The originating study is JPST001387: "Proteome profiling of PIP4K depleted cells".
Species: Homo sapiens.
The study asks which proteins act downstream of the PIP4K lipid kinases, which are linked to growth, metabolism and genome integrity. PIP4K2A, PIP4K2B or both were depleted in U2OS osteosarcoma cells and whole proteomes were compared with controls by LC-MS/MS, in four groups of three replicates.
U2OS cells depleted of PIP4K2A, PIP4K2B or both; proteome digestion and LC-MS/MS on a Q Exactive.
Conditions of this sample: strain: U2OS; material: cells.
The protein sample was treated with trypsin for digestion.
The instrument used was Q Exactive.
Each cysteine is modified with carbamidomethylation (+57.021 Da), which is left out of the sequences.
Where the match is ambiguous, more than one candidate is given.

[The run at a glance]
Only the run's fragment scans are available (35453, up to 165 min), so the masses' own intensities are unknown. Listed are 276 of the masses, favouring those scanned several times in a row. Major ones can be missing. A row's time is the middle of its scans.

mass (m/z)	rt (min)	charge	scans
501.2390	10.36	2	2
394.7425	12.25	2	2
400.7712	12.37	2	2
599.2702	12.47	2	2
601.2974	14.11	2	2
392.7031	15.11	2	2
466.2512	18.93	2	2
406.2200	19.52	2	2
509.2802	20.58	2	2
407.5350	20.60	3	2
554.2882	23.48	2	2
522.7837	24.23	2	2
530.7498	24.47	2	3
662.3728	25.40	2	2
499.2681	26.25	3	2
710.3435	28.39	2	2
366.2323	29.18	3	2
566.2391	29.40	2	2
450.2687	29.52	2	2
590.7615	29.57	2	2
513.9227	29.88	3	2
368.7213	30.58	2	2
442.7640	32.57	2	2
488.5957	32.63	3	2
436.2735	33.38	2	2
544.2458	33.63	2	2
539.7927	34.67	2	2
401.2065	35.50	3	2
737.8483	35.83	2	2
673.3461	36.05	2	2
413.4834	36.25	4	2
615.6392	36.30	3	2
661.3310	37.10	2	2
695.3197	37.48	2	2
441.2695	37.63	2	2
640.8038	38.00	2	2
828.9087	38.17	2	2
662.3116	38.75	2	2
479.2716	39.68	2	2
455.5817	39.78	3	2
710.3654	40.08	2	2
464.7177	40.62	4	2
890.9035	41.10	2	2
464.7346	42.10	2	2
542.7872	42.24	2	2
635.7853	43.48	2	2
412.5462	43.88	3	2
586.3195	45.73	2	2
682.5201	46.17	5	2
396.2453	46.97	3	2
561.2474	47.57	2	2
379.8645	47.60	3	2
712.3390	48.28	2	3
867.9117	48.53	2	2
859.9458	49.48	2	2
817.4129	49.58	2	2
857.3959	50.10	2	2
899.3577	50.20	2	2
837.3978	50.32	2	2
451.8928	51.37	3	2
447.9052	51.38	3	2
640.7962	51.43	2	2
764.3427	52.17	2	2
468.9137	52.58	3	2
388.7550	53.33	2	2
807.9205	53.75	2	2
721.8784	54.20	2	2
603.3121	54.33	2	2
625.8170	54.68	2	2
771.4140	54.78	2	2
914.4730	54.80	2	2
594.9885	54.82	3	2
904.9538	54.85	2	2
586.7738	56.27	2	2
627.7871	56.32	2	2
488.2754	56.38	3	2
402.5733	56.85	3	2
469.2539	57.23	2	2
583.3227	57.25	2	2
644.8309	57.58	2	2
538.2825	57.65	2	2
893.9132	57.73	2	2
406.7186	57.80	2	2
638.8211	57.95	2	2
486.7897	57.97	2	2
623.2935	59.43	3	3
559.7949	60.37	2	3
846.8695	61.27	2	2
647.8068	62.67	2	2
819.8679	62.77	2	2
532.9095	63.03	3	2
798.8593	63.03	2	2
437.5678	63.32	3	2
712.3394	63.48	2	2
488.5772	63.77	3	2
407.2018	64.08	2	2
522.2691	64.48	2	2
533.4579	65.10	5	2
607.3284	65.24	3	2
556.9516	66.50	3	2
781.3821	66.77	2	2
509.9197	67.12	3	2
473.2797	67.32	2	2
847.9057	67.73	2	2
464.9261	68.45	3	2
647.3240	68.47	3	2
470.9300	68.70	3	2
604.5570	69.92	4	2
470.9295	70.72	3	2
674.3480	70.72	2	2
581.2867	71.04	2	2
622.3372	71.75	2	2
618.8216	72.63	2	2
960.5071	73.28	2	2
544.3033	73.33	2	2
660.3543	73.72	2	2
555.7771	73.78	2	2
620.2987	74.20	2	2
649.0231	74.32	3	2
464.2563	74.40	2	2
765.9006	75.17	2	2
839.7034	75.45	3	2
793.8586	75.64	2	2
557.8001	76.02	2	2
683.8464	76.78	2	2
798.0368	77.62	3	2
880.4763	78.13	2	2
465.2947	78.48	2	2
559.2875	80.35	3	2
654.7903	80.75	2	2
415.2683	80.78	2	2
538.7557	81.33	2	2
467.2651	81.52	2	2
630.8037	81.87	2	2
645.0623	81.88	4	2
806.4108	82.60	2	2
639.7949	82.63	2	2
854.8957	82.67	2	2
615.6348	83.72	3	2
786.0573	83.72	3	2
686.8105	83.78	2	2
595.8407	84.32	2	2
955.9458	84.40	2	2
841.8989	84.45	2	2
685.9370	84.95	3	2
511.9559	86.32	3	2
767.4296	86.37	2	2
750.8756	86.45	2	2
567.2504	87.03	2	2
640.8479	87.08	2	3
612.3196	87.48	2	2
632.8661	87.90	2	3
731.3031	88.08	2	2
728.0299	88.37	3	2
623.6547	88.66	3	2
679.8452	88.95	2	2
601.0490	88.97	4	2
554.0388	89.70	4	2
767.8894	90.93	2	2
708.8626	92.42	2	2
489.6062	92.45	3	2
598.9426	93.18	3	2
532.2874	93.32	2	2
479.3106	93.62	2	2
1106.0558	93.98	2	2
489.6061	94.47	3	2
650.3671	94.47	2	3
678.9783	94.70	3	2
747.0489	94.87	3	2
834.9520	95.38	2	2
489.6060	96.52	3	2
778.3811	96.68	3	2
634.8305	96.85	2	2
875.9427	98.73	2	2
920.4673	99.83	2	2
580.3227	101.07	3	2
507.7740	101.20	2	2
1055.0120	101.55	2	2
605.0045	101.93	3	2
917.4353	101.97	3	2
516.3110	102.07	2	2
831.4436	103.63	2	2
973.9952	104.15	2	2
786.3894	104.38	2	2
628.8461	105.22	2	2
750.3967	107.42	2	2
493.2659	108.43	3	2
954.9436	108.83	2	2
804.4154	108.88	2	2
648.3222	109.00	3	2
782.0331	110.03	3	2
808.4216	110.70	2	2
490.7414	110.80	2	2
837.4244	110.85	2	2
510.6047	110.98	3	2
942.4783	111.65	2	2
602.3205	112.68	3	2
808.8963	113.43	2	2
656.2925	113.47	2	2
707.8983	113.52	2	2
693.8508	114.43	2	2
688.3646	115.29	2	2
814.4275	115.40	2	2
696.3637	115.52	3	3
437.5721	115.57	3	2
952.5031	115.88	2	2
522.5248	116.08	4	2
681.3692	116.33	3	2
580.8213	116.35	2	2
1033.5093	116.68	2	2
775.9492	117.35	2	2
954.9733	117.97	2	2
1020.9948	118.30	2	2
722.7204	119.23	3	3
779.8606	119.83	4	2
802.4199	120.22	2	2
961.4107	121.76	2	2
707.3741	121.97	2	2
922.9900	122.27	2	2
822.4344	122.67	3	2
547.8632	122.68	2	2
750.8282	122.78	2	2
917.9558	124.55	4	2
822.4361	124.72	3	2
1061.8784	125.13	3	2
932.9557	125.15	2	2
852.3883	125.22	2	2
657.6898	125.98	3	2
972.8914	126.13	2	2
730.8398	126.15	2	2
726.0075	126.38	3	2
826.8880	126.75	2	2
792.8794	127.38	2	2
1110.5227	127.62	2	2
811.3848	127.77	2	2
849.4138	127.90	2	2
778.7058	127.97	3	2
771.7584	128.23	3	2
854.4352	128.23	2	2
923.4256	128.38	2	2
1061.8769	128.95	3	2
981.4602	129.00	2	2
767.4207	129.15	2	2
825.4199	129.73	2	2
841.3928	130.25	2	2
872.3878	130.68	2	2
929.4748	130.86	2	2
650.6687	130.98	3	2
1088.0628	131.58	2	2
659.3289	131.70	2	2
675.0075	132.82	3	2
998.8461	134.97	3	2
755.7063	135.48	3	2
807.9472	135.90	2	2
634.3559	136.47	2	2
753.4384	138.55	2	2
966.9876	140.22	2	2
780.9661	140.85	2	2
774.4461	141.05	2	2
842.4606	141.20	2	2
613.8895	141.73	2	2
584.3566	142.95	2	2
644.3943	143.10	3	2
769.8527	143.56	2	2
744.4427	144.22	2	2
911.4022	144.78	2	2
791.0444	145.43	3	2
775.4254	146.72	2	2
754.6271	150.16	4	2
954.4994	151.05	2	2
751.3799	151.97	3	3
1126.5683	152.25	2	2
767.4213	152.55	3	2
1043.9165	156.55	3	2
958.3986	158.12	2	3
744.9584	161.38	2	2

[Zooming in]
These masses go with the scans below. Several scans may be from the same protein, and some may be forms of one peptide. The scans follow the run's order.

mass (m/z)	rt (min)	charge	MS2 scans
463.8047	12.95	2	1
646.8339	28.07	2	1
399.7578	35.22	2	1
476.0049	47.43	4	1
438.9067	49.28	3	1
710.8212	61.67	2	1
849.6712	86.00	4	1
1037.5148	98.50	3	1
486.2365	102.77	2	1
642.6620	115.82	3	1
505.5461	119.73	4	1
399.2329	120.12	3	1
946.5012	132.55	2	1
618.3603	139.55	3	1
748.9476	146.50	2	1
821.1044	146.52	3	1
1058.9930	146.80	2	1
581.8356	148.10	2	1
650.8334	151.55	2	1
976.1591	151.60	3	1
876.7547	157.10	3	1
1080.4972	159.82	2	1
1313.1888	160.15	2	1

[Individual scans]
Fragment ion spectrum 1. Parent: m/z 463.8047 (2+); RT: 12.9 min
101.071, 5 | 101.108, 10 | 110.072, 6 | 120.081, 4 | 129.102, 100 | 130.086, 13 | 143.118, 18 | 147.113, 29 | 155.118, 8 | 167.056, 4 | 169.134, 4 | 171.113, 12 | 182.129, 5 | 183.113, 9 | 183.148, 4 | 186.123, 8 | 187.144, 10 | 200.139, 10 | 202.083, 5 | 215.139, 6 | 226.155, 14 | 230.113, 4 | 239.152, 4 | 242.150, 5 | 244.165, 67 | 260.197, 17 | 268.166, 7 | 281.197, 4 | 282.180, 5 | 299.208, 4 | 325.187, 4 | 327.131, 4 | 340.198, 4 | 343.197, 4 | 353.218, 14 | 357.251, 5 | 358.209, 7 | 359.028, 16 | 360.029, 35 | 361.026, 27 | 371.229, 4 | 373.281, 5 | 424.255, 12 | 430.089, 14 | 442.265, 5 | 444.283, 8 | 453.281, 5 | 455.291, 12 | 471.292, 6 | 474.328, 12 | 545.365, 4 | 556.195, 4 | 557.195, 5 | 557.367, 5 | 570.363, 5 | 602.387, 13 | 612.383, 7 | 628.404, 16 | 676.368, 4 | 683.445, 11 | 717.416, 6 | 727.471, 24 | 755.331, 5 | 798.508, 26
Shortlist:
1. KAVAISLPK	confident, 99%
Source protein: Serpin H1 (SERPINH1, P50454)
Interpreted peaks: [(101.108, "a1"), (129.102, "y1-H2O"), (130.086, "y1-NH3"), (147.113, "y1"), (182.129, "b2-H2O"), (183.113, "b2-NH3"), (200.139, "b2"), (226.155, "y2-H2O"), (242.150, "internal-AVA"), (244.165, "y2"), (281.197, "b3-H2O"), (282.180, "b3-NH3"), (299.208, "b3"), (353.218, "b4-NH3"), (357.251, "y3"), (371.229, "internal-VAIS"), (444.283, "y4"), (455.291, "precursor-NH3²⁺"), (557.367, "y5"), (570.363, "b6"), (628.404, "y6"), (683.445, "b7"), (727.471, "y7"), (798.508, "y8")]

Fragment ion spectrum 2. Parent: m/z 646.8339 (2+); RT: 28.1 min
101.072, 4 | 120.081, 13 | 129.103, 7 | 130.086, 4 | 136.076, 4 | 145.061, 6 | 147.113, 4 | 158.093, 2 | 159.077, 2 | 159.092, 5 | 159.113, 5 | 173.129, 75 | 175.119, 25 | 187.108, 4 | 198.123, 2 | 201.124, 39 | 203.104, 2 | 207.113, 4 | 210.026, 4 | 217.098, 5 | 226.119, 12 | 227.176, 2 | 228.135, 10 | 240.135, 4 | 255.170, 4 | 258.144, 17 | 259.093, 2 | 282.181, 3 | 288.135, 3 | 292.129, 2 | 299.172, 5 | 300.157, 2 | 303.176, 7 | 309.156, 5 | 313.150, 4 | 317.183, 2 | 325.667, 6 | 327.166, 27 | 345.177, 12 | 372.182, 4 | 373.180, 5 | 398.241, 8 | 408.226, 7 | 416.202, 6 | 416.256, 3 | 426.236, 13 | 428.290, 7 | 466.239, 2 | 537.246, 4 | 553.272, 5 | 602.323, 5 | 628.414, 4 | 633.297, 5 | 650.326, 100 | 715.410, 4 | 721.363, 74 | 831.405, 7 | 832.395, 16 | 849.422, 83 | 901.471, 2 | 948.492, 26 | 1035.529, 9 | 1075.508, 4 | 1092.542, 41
Shortlist:
1. SLGSVQAPSYGAR	confident, 99%
Source protein: Keratin, type I cytoskeletal 18 (KRT18, P05783) (or a close relative)
Interpreted peaks: [(101.072, "Q immonium"), (136.076, "Y immonium"), (145.061, "internal-GS"), (158.093, "y1-NH3"), (159.113, "internal-SV-CO"), (173.129, "a2"), (175.119, "y1"), (187.108, "internal-SV"), (201.124, "b2"), (228.135, "internal-VQ"), (240.135, "b3-H2O"), (258.144, "b3"), (292.129, "internal-YGA"), (299.172, "internal-VQA"), (303.176, "y3"), (317.183, "a4"), (325.667, "y6²⁺"), (327.166, "b4-H2O"), (345.177, "b4"), (426.236, "b5-H2O"), (466.239, "y4"), (553.272, "y5"), (633.297, "y6-NH3"), (650.326, "y6"), (721.363, "y7"), (831.405, "y8-H2O"), (832.395, "y8-NH3"), (849.422, "y8"), (948.492, "y9"), (1035.529, "y10"), (1075.508, "y11-NH3"), (1092.542, "y11")]

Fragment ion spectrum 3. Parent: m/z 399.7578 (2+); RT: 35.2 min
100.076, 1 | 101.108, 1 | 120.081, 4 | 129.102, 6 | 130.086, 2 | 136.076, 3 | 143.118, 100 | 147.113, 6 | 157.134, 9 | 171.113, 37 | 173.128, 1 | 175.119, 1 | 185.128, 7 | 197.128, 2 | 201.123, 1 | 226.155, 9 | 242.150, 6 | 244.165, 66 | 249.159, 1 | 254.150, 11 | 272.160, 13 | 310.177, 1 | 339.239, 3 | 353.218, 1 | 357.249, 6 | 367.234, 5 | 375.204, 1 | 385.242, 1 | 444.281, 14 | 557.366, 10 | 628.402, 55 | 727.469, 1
Against scan 1, the neutral mass is about 128.09 Da lighter. Recurring here: that scan's y1, y2, y3, y4, y5, y6 and y7. Moved by the same mass: scan 1's b3 to 171.113 (b2 here).
Shortlist:
1. AVAISLPK	confident, 99%
Source protein: Serpin H1 (SERPINH1, P50454)
Interpreted peaks: [(101.108, "K immonium"), (129.102, "y1-H2O"), (130.086, "y1-NH3"), (143.118, "a2"), (147.113, "y1"), (157.134, "internal-AI-CO"), (171.113, "b2"), (173.128, "internal-IS-CO"), (185.128, "internal-AI"), (201.123, "internal-IS"), (226.155, "y2-H2O"), (242.150, "b3"), (244.165, "y2"), (254.150, "internal-AIS-H2O"), (272.160, "internal-AIS"), (339.239, "y3-H2O"), (357.249, "y3"), (385.242, "internal-AISL"), (444.281, "y4"), (557.366, "y5"), (628.402, "y6"), (727.469, "y7")]

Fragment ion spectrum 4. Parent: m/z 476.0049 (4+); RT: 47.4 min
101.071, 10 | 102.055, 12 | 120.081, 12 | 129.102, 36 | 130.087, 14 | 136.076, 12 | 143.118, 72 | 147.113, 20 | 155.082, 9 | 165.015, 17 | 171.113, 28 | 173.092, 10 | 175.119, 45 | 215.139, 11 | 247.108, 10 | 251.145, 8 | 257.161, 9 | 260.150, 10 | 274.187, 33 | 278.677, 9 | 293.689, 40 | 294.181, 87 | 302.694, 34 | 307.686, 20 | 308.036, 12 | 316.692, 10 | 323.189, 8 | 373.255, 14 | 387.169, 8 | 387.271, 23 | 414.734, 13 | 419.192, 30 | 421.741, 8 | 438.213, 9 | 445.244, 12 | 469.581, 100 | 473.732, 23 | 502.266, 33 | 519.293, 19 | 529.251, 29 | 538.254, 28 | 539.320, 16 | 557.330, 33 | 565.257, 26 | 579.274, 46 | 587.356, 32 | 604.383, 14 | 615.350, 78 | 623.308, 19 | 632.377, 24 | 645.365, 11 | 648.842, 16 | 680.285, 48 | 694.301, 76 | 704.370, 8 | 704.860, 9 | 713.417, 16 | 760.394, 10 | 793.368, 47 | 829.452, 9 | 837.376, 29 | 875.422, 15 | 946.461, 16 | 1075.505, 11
Shortlist:
1. KILDSVGIEADDDRLNK	confident, 99%
Source protein: Large ribosomal subunit protein P2 (RPLP2, P05387)
Interpreted peaks: [(102.055, "E immonium"), (129.102, "y1-H2O"), (130.087, "y1-NH3"), (147.113, "y1"), (257.161, "y4-NH3²⁺"), (323.189, "y5²⁺"), (438.213, "y7²⁺"), (473.732, "y8²⁺"), (529.251, "y9-H2O²⁺"), (538.254, "y9²⁺"), (539.320, "b5-H2O"), (557.330, "b5"), (623.308, "y11²⁺"), (645.365, "y5"), (713.417, "b7"), (760.394, "y6"), (875.422, "y7"), (946.461, "y8"), (1075.505, "y9")]

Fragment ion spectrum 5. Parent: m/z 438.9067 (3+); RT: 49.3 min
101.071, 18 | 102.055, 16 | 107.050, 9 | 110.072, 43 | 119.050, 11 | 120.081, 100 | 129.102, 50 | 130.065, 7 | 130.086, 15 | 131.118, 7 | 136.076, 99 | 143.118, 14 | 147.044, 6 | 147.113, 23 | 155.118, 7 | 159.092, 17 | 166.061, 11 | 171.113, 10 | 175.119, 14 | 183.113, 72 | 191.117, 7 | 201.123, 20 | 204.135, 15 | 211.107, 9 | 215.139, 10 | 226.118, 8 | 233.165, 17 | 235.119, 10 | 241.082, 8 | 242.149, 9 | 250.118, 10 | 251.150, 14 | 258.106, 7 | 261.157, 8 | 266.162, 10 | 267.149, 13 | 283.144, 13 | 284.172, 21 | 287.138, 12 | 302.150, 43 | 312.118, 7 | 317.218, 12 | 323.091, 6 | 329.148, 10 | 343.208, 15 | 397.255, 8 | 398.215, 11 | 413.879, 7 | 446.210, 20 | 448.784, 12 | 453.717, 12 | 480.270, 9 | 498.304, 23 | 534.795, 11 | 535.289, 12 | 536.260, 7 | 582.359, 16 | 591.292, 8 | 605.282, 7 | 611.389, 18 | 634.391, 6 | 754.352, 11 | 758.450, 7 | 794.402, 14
Shortlist:
1. EVQEAFLTLHK	confident, 99%
Source protein: Alpha-ketoglutarate-dependent dioxygenase FTO (FTO, Q9C0B1)
Interpreted peaks: [(101.071, "Q immonium"), (102.055, "a1"), (110.072, "H immonium"), (120.081, "F immonium"), (129.102, "y1-H2O"), (130.086, "y1-NH3"), (147.113, "y1"), (201.123, "a2"), (211.107, "b2-H2O"), (266.162, "y2-H2O"), (267.149, "y2-NH3"), (284.172, "y2"), (329.148, "internal-QEA"), (397.255, "y3"), (498.304, "y4"), (534.795, "y9-H2O²⁺"), (535.289, "y9-NH3²⁺"), (611.389, "y5"), (758.450, "y6")]

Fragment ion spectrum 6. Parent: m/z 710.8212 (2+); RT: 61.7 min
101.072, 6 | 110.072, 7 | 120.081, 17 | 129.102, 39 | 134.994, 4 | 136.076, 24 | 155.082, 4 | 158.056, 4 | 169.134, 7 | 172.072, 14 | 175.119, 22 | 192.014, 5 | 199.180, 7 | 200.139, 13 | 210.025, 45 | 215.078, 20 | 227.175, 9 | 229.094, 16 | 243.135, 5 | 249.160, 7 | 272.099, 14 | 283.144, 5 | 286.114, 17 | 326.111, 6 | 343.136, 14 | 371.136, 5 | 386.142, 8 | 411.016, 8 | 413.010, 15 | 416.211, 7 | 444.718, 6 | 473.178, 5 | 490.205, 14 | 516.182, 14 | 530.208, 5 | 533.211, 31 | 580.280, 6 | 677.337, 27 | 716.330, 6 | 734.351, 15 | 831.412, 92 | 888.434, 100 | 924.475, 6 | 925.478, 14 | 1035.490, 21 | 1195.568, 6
Shortlist:
1. (+43.01)-GGGGNFGPGPGSNFR	fairly confident, 85%
2. something else	doubtful, 15%
Source protein: Heterogeneous nuclear ribonucleoproteins A2/B1 (HNRNPA2B1, P22626)
Interpreted peaks: [(120.081, "F immonium"), (155.082, "internal-GP"), (158.056, "b2"), (172.072, "internal-GN"), (175.119, "y1"), (215.078, "b3"), (229.094, "internal-GGN"), (272.099, "b4"), (286.114, "internal-GGGN"), (386.142, "b5"), (416.211, "y8²⁺"), (444.718, "y9²⁺"), (516.182, "b6-NH3"), (533.211, "b6"), (580.280, "y5"), (677.337, "y6"), (734.351, "y7"), (831.412, "y8"), (888.434, "y9"), (1035.490, "y10")]

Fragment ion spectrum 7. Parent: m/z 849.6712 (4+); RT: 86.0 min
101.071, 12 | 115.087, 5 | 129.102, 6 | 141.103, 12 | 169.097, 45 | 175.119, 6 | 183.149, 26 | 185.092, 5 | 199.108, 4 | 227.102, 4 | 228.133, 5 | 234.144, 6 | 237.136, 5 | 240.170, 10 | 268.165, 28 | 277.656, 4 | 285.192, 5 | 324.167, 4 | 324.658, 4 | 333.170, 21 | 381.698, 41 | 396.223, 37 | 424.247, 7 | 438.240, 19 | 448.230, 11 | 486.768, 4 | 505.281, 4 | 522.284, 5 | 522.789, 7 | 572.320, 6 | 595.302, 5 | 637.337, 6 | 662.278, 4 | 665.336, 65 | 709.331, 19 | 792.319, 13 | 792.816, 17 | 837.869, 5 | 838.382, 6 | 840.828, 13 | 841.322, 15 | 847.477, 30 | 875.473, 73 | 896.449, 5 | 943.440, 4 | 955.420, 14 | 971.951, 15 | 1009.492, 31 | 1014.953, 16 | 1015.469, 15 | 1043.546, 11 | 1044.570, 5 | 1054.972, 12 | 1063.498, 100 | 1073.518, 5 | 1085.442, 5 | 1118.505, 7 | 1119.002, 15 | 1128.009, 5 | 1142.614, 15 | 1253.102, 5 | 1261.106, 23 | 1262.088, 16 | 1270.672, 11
Shortlist:
1. ERGPPQPLPAVQPSGPINMEETRPEGSYFSK	fairly confident, 90%
Source protein: PALM2-AKAP2 fusion protein (PALM2AKAP2, Q9Y2D5)
Interpreted peaks: [(101.071, "Q immonium"), (129.102, "y1-H2O"), (141.103, "internal-PA-CO"), (169.097, "internal-PA"), (185.092, "internal-PS"), (199.108, "internal-PE-CO"), (227.102, "internal-PE"), (228.133, "internal-VQ"), (234.144, "y2"), (268.165, "internal-PAV"), (324.167, "b6-H2O²⁺"), (324.658, "b6-NH3²⁺"), (333.170, "b6²⁺"), (381.698, "b7²⁺"), (396.223, "internal-PAVQ"), (438.240, "b8²⁺"), (486.768, "b9²⁺"), (522.284, "b10²⁺"), (637.337, "a6"), (665.336, "b6"), (709.331, "y19³⁺"), (837.869, "y14²⁺"), (847.477, "a8"), (875.473, "b8"), (1014.953, "y18²⁺"), (1043.546, "b10"), (1054.972, "y19-NH3²⁺"), (1063.498, "y19²⁺"), (1118.505, "y20-H2O²⁺"), (1119.002, "y20-NH3²⁺"), (1142.614, "b11"), (1261.106, "y23²⁺"), (1270.672, "b12")]

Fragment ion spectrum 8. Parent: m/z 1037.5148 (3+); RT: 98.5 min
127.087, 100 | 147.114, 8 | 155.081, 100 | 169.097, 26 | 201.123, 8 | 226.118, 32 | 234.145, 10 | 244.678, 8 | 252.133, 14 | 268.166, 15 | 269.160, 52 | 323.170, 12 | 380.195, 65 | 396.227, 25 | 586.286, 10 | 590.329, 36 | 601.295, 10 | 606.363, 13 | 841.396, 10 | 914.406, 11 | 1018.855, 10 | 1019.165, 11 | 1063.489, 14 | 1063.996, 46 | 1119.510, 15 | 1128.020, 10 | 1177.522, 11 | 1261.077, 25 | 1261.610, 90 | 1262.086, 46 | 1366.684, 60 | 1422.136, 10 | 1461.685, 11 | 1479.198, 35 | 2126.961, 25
Against scan 7, this peptide measures about 285.13 Da lighter. Recurring here: scan 7's y2 and y19²⁺. Shifted by that mass: that scan's b6 to 380.195 (b4 here), b8 to 590.329 (b6 here).
Shortlist:
1. GPPQPLPAVQPSGPINMEETRPEGSYFSK	fairly confident, 90%
Source protein: PALM2-AKAP2 fusion protein (PALM2AKAP2, Q9Y2D5)
Interpreted peaks: [(127.087, "a2"), (147.114, "y1"), (155.081, "b2"), (234.145, "y2"), (252.133, "b3"), (268.166, "internal-PAV"), (323.170, "internal-PPQ"), (380.195, "b4"), (396.227, "internal-PAVQ"), (586.286, "y10²⁺"), (590.329, "b6"), (606.363, "internal-PLPAVQ"), (1063.489, "y19²⁺")]

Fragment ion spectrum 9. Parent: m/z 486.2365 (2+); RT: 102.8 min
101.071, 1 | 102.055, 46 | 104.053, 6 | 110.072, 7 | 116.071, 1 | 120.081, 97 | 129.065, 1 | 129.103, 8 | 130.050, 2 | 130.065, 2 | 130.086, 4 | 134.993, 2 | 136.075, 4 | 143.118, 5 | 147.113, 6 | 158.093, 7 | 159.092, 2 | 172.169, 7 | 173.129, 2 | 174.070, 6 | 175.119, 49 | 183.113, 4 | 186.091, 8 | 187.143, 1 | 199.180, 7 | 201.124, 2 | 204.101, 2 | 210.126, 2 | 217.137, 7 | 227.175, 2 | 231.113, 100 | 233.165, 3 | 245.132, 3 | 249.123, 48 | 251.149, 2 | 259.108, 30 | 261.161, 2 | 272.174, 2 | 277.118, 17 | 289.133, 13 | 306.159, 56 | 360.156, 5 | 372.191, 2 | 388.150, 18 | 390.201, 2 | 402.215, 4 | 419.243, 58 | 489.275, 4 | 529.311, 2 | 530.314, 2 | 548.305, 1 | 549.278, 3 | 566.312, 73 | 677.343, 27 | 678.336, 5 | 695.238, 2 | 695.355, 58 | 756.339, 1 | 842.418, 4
Shortlist:
1. EFEFLMR	confident, 99%
Source protein: Forkhead box protein K1 (FOXK1, P85037)
Interpreted peaks: [(102.055, "a1"), (104.053, "M immonium"), (120.081, "F immonium"), (158.093, "y1-NH3"), (175.119, "y1"), (217.137, "internal-LM-CO"), (233.165, "internal-FL-CO"), (245.132, "internal-LM"), (249.123, "a2"), (259.108, "b2-H2O"), (261.161, "internal-FL"), (277.118, "b2"), (289.133, "y2-NH3"), (306.159, "y2"), (372.191, "internal-EFL-H2O"), (388.150, "b3-H2O"), (390.201, "internal-EFL"), (402.215, "y3-NH3"), (419.243, "y3"), (548.305, "y4-H2O"), (566.312, "y4"), (677.343, "y5-H2O"), (695.355, "y5"), (842.418, "y6")]

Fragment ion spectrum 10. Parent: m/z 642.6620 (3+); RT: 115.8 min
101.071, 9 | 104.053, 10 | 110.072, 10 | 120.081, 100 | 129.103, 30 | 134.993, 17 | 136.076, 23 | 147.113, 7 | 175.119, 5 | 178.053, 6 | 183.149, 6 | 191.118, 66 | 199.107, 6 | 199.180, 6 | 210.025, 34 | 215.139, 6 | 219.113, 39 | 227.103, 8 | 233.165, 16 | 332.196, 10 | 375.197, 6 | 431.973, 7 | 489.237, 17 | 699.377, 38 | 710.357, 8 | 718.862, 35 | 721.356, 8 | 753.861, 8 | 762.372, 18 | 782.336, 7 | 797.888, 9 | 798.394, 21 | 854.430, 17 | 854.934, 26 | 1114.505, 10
Shortlist:
1. AFLASPEYVNLPINGNGK and a sodium ion in place of a proton (+21.982 Da), position not fixed by the fragments	fairly confident, 90%
Source protein: Glutathione S-transferase P (GSTP1, P09211)
Interpreted peaks: [(120.081, "F immonium"), (129.103, "y1-H2O"), (136.076, "Y immonium"), (147.113, "y1"), (191.118, "a2"), (219.113, "b2"), (332.196, "b3"), (375.197, "y4"), (489.237, "y5"), (699.377, "y7"), (710.357, "y13-NH3²⁺"), (718.862, "y13²⁺"), (753.861, "y14-NH3²⁺"), (762.372, "y14²⁺"), (797.888, "y15²⁺"), (854.430, "y16²⁺"), (854.934, "y16²⁺ iso1"), (1114.505, "b10")]

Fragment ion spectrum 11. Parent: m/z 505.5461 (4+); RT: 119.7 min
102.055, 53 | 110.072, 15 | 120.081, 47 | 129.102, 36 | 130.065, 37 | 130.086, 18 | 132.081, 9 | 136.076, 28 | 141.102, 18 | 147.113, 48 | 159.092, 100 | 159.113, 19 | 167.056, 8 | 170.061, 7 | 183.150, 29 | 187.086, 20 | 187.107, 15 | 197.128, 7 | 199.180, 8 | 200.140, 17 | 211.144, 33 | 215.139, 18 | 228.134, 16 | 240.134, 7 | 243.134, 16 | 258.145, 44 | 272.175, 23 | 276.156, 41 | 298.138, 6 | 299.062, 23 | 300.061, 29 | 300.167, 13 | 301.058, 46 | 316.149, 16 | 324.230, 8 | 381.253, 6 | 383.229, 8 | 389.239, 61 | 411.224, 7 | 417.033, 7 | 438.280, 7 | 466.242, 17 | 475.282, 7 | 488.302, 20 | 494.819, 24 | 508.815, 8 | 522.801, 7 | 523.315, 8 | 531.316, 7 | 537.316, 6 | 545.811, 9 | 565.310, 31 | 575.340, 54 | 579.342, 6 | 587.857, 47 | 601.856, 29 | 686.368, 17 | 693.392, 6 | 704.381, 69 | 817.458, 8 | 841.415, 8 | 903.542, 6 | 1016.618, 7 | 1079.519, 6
Shortlist:
1. LNTHVKPLIWIESVIEK	confident, 99%
Source protein: AP-1 complex subunit mu-1 (AP1M1, Q9BXS5)
Interpreted peaks: [(102.055, "E immonium"), (110.072, "H immonium"), (129.102, "y1-H2O"), (130.086, "y1-NH3"), (147.113, "y1"), (159.092, "W immonium"), (159.113, "internal-SV-CO"), (183.150, "internal-PL-CO"), (187.107, "internal-SV"), (200.140, "a2"), (211.144, "internal-PL"), (215.139, "internal-IE-CO"), (228.134, "b2"), (243.134, "internal-IE"), (258.145, "y2-H2O"), (276.156, "y2"), (298.138, "internal-ESV-H2O"), (316.149, "internal-ESV"), (324.230, "internal-PLI"), (389.239, "y3"), (466.242, "b4"), (488.302, "y4"), (508.815, "b9²⁺"), (537.316, "a5"), (565.310, "b5"), (575.340, "y5"), (601.856, "b10²⁺"), (686.368, "y6-H2O"), (693.392, "b6"), (704.381, "y6"), (817.458, "y7"), (903.542, "b8"), (1016.618, "b9")]

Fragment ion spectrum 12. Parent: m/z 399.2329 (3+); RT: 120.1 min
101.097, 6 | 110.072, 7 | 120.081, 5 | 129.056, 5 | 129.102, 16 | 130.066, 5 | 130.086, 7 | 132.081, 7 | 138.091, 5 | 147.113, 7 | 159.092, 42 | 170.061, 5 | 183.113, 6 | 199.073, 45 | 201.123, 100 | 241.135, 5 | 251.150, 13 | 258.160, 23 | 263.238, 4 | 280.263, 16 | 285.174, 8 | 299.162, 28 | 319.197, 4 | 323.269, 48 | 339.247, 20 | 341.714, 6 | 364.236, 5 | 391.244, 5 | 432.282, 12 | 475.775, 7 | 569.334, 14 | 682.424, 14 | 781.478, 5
Shortlist:
1. DLWVLHLATK	confident, 99%
Source protein: Kelch domain-containing protein 4 (KLHDC4, Q8TBB5)
Interpreted peaks: [(110.072, "H immonium"), (129.102, "y1-H2O"), (130.086, "y1-NH3"), (147.113, "y1"), (159.092, "W immonium"), (201.123, "a2"), (251.150, "internal-LH"), (285.174, "y5²⁺"), (319.197, "y3"), (341.714, "y6²⁺"), (364.236, "internal-LHL"), (391.244, "y7²⁺"), (432.282, "y4"), (475.775, "y8-NH3²⁺"), (569.334, "y5"), (682.424, "y6"), (781.478, "y7")]

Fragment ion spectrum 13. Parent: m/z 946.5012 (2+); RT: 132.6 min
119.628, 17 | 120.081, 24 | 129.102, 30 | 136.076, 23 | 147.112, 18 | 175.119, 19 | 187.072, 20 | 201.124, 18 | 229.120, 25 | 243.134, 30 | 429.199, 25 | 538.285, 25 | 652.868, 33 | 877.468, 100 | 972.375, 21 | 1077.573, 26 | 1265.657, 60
Shortlist:
1. GEIEVVTSSLPELYVEK	fairly confident, 90%
Source protein: Periodic tryptophan protein 2 homolog (PWP2, Q15269)
Interpreted peaks: [(129.102, "y1-H2O"), (136.076, "Y immonium"), (147.112, "y1"), (187.072, "b2"), (201.124, "internal-VT"), (229.120, "internal-EV"), (243.134, "internal-EI"), (429.199, "b4"), (538.285, "y4"), (877.468, "y7"), (1077.573, "y9"), (1265.657, "y11")]

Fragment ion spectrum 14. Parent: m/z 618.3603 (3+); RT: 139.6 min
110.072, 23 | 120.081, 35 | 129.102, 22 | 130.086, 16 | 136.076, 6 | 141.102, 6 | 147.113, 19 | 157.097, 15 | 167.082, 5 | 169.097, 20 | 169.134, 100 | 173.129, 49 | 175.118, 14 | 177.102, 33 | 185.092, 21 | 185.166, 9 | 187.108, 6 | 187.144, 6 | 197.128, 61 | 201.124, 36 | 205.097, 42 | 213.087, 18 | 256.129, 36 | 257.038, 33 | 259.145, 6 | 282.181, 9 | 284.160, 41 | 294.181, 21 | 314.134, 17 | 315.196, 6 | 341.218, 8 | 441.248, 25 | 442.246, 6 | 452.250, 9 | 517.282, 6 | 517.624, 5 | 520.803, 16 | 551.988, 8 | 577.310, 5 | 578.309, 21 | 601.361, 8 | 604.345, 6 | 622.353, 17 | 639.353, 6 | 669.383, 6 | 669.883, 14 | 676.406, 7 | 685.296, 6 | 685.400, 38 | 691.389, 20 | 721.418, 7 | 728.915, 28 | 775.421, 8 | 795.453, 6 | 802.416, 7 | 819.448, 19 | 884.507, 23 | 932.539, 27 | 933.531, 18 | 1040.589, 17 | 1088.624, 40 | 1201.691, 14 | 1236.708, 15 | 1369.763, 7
Shortlist:
1. LSPVSPALGVLQLHFFK	confident, 99%
Source protein: tRNA wybutosine-synthesizing protein 4 (LCMT2, O60294)
Interpreted peaks: [(110.072, "H immonium"), (120.081, "F immonium"), (129.102, "y1-H2O"), (130.086, "y1-NH3"), (147.113, "y1"), (173.129, "a2"), (201.124, "b2"), (256.129, "internal-SPA"), (282.181, "internal-PAL"), (284.160, "internal-SPV"), (294.181, "y2"), (341.218, "internal-VLQ"), (441.248, "y3"), (452.250, "internal-PVSPA"), (578.309, "y4"), (601.361, "y10²⁺"), (685.400, "y12²⁺"), (691.389, "y5"), (728.915, "y13²⁺"), (802.416, "y6-NH3"), (819.448, "y6"), (932.539, "y7"), (1088.624, "y9"), (1201.691, "y10")]

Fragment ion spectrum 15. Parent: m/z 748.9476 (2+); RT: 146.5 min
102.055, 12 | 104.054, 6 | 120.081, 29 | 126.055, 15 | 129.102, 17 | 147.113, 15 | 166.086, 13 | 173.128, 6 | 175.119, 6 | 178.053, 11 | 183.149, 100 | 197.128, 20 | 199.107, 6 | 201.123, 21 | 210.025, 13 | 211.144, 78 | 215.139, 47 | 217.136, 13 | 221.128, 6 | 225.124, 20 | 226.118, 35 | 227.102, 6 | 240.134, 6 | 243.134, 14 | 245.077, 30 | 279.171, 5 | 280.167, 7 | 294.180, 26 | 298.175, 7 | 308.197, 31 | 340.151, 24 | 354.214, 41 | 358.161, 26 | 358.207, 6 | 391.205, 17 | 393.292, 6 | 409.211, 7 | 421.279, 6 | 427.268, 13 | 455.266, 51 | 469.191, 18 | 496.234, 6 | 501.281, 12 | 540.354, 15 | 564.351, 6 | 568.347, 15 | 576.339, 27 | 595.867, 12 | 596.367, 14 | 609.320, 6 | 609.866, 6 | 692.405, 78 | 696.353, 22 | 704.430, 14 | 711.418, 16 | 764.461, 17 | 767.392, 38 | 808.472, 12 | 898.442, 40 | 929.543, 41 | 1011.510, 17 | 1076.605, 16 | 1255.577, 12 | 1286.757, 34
Shortlist:
1. IPPLFPQKPLSLF	confident, 99%
Source protein: Cell cycle and apoptosis regulator protein 2 (CCAR2, Q8N163)
Interpreted peaks: [(120.081, "F immonium"), (166.086, "y1"), (183.149, "a2"), (211.144, "b2"), (279.171, "y2"), (280.167, "internal-PLS-H2O"), (298.175, "internal-PLS"), (308.197, "b3"), (354.214, "internal-PQK"), (421.279, "b4"), (455.266, "internal-PPLF"), (501.281, "internal-FPQK"), (540.354, "a5"), (564.351, "internal-PQKPL"), (568.347, "b5"), (576.339, "y5"), (609.866, "b11²⁺"), (692.405, "y12²⁺"), (704.430, "y6"), (711.418, "internal-PLFPQK"), (929.543, "y8"), (1076.605, "y9"), (1286.757, "y11")]

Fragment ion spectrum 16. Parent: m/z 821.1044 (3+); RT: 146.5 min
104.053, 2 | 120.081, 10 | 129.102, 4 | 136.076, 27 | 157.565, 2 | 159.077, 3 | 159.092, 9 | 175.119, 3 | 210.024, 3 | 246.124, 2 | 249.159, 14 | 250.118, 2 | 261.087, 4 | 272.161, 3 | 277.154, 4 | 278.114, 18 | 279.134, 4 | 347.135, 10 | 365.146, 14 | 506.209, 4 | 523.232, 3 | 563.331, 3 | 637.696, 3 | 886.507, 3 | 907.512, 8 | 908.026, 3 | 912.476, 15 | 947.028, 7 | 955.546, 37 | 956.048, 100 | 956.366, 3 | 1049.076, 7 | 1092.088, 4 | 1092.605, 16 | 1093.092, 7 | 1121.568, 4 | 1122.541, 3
Shortlist:
1. YNSWPSSLQ(+0.98)ELLRPTFPGVIR	leaning, 70%
2. YNSWPSSLQELLRPTFPGVIR isolated at M+1	doubtful, 5%
3. something else	doubtful, 25%
Source protein: UDP-glucose:glycoprotein glucosyltransferase 1 (UGGT1, Q9NYU2), if the peptide is right
Interpreted peaks, assuming the first: [(120.081, "F immonium"), (136.076, "Y immonium"), (159.092, "W immonium"), (175.119, "y1"), (250.118, "a2"), (261.087, "b2-NH3"), (278.114, "b2"), (347.135, "b3-H2O"), (365.146, "b3"), (886.507, "y8"), (907.512, "y16²⁺"), (947.028, "y17-H2O²⁺"), (956.048, "y17²⁺"), (1049.076, "y18²⁺"), (1092.605, "y19²⁺")]

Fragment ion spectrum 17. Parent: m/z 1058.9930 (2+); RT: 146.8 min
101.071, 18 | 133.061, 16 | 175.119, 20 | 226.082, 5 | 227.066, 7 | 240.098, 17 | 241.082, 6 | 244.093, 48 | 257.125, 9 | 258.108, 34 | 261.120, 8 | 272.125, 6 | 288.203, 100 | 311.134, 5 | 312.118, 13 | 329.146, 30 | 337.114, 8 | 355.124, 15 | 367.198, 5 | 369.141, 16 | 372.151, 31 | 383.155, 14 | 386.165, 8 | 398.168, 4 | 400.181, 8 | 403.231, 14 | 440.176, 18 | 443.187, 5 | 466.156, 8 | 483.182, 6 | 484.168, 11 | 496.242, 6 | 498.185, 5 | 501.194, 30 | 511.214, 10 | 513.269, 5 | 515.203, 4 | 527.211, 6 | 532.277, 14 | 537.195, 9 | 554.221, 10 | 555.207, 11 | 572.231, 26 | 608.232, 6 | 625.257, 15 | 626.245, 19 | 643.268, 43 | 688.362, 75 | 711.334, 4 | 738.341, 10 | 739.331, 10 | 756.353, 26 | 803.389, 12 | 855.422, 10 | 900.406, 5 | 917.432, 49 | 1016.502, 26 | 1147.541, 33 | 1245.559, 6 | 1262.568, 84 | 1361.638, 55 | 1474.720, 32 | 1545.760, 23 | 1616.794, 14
Shortlist:
1. DQQEAALVDMVNDGVEDLR	confident, 99%
Source protein: Glutathione S-transferase P (GSTP1, P09211)
Interpreted peaks: [(101.071, "Q immonium"), (175.119, "y1"), (226.082, "b2-H2O"), (227.066, "b2-NH3"), (240.098, "internal-QE-H2O"), (244.093, "b2"), (257.125, "internal-QQ"), (258.108, "internal-QE"), (272.125, "internal-EAA"), (288.203, "y2"), (311.134, "internal-QEA-H2O"), (329.146, "internal-QEA"), (355.124, "b3-NH3"), (372.151, "b3"), (386.165, "internal-QQE"), (400.181, "internal-QEAA"), (403.231, "y3"), (483.182, "b4-H2O"), (484.168, "b4-NH3"), (501.194, "b4"), (532.277, "y4"), (554.221, "b5-H2O"), (555.207, "b5-NH3"), (572.231, "b5"), (625.257, "b6-H2O"), (626.245, "b6-NH3"), (643.268, "b6"), (688.362, "y6"), (738.341, "b7-H2O"), (739.331, "b7-NH3"), (756.353, "b7"), (803.389, "y7"), (855.422, "b8"), (900.406, "y8-NH3"), (917.432, "y8"), (1016.502, "y9"), (1147.541, "y10"), (1262.568, "y11"), (1361.638, "y12"), (1474.720, "y13"), (1545.760, "y14"), (1616.794, "y15")]

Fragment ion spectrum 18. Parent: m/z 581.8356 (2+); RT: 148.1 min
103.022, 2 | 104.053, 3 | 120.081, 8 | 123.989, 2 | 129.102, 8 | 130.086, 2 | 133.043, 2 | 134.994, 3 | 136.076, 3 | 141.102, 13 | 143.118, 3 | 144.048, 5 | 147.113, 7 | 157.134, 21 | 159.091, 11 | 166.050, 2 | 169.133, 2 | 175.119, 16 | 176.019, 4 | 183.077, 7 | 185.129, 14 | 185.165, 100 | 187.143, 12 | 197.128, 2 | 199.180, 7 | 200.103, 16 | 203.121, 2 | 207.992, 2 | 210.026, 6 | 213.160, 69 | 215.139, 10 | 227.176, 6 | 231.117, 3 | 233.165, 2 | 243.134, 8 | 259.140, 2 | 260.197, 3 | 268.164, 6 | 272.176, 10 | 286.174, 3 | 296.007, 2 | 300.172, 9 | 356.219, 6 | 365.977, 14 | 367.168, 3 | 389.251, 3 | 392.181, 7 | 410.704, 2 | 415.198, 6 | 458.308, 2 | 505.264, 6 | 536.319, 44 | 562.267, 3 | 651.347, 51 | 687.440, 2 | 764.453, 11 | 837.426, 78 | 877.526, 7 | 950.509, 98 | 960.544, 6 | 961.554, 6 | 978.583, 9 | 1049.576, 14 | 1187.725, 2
Shortlist:
1. IVIWDFLTR	confident, 99%
Source protein: Retinoblastoma-binding protein 5 (RBBP5, Q15291)
Interpreted peaks: [(120.081, "F immonium"), (159.091, "W immonium"), (175.119, "y1"), (185.165, "a2"), (187.143, "internal-LT-CO"), (197.128, "internal-LT-H2O"), (213.160, "b2"), (215.139, "internal-LT"), (259.140, "y2-NH3"), (272.176, "internal-IW-CO"), (300.172, "internal-IW"), (389.251, "y3"), (410.704, "y6-NH3²⁺"), (415.198, "internal-IWD"), (536.319, "y4"), (562.267, "internal-IWDF"), (651.347, "y5"), (837.426, "y6"), (950.509, "y7"), (1049.576, "y8")]

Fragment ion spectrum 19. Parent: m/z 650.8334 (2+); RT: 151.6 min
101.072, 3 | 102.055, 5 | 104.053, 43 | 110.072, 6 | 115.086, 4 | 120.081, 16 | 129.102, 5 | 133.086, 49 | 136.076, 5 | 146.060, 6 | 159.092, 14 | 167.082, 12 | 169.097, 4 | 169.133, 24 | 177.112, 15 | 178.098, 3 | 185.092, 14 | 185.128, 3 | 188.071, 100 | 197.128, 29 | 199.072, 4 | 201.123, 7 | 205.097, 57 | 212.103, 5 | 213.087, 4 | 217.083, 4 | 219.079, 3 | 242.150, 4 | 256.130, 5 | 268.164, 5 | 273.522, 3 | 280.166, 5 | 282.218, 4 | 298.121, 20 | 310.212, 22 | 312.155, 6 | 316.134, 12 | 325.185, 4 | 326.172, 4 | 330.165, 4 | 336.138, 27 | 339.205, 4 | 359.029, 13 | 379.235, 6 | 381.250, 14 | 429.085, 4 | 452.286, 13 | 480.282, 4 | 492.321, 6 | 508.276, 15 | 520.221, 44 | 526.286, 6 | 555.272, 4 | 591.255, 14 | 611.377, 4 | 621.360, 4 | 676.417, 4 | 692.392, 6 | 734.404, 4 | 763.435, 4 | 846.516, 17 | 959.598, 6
Shortlist:
1. ESLPVIAAPSMW	confident, 99%
Source protein: Golgi resident protein GCP60 (ACBD3, Q9H3P7)
Interpreted peaks: [(102.055, "a1"), (104.053, "M immonium"), (159.092, "W immonium"), (199.072, "b2-H2O"), (205.097, "y1"), (217.083, "b2"), (256.130, "internal-APS"), (298.121, "internal-PSM-H2O"), (310.212, "internal-LPV"), (312.155, "b3-H2O"), (316.134, "internal-PSM"), (330.165, "b3"), (336.138, "y2"), (381.250, "internal-PVIA"), (452.286, "internal-PVIAA"), (508.276, "b5-H2O"), (520.221, "y4"), (526.286, "b5"), (591.255, "y5"), (621.360, "b6-H2O"), (692.392, "b7-H2O"), (763.435, "b8-H2O")]

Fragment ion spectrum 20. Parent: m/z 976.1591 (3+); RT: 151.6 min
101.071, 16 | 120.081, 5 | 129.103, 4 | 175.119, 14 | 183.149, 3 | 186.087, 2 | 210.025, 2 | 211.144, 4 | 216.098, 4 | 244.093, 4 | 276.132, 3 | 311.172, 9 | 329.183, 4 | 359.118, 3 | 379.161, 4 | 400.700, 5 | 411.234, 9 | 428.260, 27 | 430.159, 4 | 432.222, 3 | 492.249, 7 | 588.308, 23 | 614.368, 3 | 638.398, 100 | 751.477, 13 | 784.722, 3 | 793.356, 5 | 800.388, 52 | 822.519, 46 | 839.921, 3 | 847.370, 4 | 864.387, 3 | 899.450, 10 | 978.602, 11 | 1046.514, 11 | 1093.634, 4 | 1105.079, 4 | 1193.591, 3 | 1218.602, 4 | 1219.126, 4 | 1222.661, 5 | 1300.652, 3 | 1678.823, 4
Shortlist:
1. MTEFGNLALIDQDAGQEDGVAIPLPGVR	fairly confident, 90%
Source protein: Periodic tryptophan protein 2 homolog (PWP2, Q15269)
Interpreted peaks: [(101.071, "Q immonium"), (120.081, "F immonium"), (175.119, "y1"), (183.149, "internal-IP-CO"), (186.087, "internal-GQ"), (211.144, "internal-IP"), (216.098, "internal-DQ-CO"), (244.093, "internal-DQ"), (359.118, "internal-DQD"), (411.234, "y4-NH3"), (428.260, "y4"), (432.222, "internal-FGNL"), (638.398, "y6"), (751.477, "y7"), (793.356, "b7"), (822.519, "y8"), (847.370, "b8-NH3"), (864.387, "b8"), (978.602, "y10"), (1093.634, "y11"), (1222.661, "y12")]

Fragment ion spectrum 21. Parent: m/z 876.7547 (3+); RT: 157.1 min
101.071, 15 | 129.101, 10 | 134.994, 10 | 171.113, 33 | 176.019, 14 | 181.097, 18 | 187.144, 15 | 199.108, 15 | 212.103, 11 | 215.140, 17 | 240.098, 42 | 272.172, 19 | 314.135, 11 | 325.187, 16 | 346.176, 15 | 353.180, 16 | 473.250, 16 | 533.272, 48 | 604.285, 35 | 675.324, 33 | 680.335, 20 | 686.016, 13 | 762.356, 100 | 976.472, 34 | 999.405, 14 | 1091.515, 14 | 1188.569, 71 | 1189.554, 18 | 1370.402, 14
Shortlist:
1. (-17.03)-QQLPTFLQQMQNPDTLSAMSNPR	fairly confident, 90%
Source protein: Ubiquilin-1 (UBQLN1, Q9UMX0)
Interpreted peaks: [(101.071, "Q immonium"), (171.113, "internal-PT-CO"), (181.097, "internal-PT-H2O"), (187.144, "internal-TL-CO"), (199.108, "internal-PT"), (212.103, "a2"), (215.140, "internal-TL"), (240.098, "b2"), (272.172, "y2"), (314.135, "internal-PDT"), (325.187, "a3"), (346.176, "internal-PTF"), (353.180, "b3"), (473.250, "y4"), (533.272, "b5-H2O"), (604.285, "y5"), (675.324, "y6"), (680.335, "b6-H2O"), (762.356, "y7"), (1091.515, "y10"), (1188.569, "y11")]

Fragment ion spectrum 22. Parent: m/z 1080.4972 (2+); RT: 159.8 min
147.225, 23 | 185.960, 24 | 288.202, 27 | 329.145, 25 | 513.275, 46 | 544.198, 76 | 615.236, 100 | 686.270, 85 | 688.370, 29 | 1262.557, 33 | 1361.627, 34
Shortlist:
1. (+43.01)-DQQEAALVDMVNDGVEDLR	tentative, 40%
2. something else	tentative, 60%
Source protein: Glutathione S-transferase P (GSTP1, P09211), if the peptide is right
Interpreted peaks: [(288.202, "y2"), (329.145, "internal-QEA"), (544.198, "b4"), (615.236, "b5"), (686.270, "b6"), (688.370, "y6"), (1262.557, "y11"), (1361.627, "y12")]

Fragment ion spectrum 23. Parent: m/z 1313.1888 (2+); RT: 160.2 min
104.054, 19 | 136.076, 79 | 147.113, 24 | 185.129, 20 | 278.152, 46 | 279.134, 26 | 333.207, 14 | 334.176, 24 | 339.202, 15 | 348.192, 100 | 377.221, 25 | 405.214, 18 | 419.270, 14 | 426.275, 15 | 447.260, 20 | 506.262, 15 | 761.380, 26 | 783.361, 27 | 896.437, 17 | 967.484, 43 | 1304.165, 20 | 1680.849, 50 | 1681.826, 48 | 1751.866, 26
Shortlist:
1. LAYVAAGDLAPINAFIGGLAAQEVMK with a sodium ion in place of a proton (+21.982 Da) (unlocalised)	tentative, 40%
2. something else	tentative, 60%
Source protein: Ubiquitin-like modifier-activating enzyme 1 (UBA1, P22314), if the peptide is right
Interpreted peaks: [(104.054, "M immonium"), (136.076, "Y immonium"), (147.113, "y1"), (185.129, "b2"), (278.152, "y2"), (334.176, "internal-AYV"), (348.192, "b3"), (377.221, "y3"), (405.214, "internal-AYVA"), (447.260, "b4"), (506.262, "y4"), (783.361, "b8"), (896.437, "b9"), (967.484, "b10"), (1304.165, "precursor-H2O²⁺")]

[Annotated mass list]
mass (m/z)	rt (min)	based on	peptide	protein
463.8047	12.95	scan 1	KAVAISLPK	SERPINH1
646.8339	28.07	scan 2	SLGSVQAPSYGAR	KRT18 (or a close relative)
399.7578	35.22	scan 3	AVAISLPK	SERPINH1
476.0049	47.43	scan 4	KILDSVGIEADDDRLNK	RPLP2
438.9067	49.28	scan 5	EVQEAFLTLHK	FTO
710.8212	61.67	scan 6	(+43.01)-GGGGNFGPGPGSNFR	HNRNPA2B1
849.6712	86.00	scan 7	ERGPPQPLPAVQPSGPINMEETRPEGSYFSK	PALM2AKAP2
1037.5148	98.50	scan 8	GPPQPLPAVQPSGPINMEETRPEGSYFSK	PALM2AKAP2
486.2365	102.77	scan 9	EFEFLMR	FOXK1
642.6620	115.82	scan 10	AFLASPEYVNLPINGNGK with a sodium ion in place of a proton (+21.982 Da) (unlocalised)	GSTP1
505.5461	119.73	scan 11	LNTHVKPLIWIESVIEK	AP1M1
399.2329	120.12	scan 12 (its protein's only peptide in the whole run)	DLWVLHLATK	KLHDC4 (rests on one peptide)
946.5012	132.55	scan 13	GEIEVVTSSLPELYVEK	PWP2
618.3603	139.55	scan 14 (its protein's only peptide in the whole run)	LSPVSPALGVLQLHFFK	LCMT2 (rests on one peptide)
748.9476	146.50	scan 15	IPPLFPQKPLSLF	CCAR2
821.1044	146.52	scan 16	YNSWPSSLQ(+0.98)ELLRPTFPGVIR (uncertain)	UGGT1, if the peptide is right
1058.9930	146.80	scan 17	DQQEAALVDMVNDGVEDLR	GSTP1
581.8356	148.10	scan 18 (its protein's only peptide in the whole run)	IVIWDFLTR	RBBP5 (rests on one peptide)
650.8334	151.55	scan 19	ESLPVIAAPSMW	ACBD3
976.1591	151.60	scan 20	MTEFGNLALIDQDAGQEDGVAIPLPGVR	PWP2
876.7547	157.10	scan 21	(-17.03)-QQLPTFLQQMQNPDTLSAMSNPR	UBQLN1
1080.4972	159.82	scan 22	(+43.01)-DQQEAALVDMVNDGVEDLR (only a guess)	GSTP1, if the peptide is right
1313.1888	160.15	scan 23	LAYVAAGDLAPINAFIGGLAAQEVMK with a sodium ion in place of a proton (+21.982 Da); the site is not settled (only a guess)	UBA1, if the peptide is right

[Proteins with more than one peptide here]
- Scans 1 and 3: 2 peptides of Serpin H1 (SERPINH1, P50454). These scans cover residues 300-308 of its 418 residues.
- Scans 7 and 8: 2 peptides of PALM2-AKAP2 fusion protein (PALM2AKAP2, Q9Y2D5). These scans cover residues 884-914 of its 1103 residues.
- Scans 10 and 17: 2 peptides of Glutathione S-transferase P (GSTP1, P09211). These scans cover residues 83-101 and 192-209 of its 210 residues. Scan 22 may belong here too.
- Scans 13 and 20: 2 peptides of Periodic tryptophan protein 2 homolog (PWP2, Q15269). These scans cover residues 663-690 and 785-801 of its 919 residues.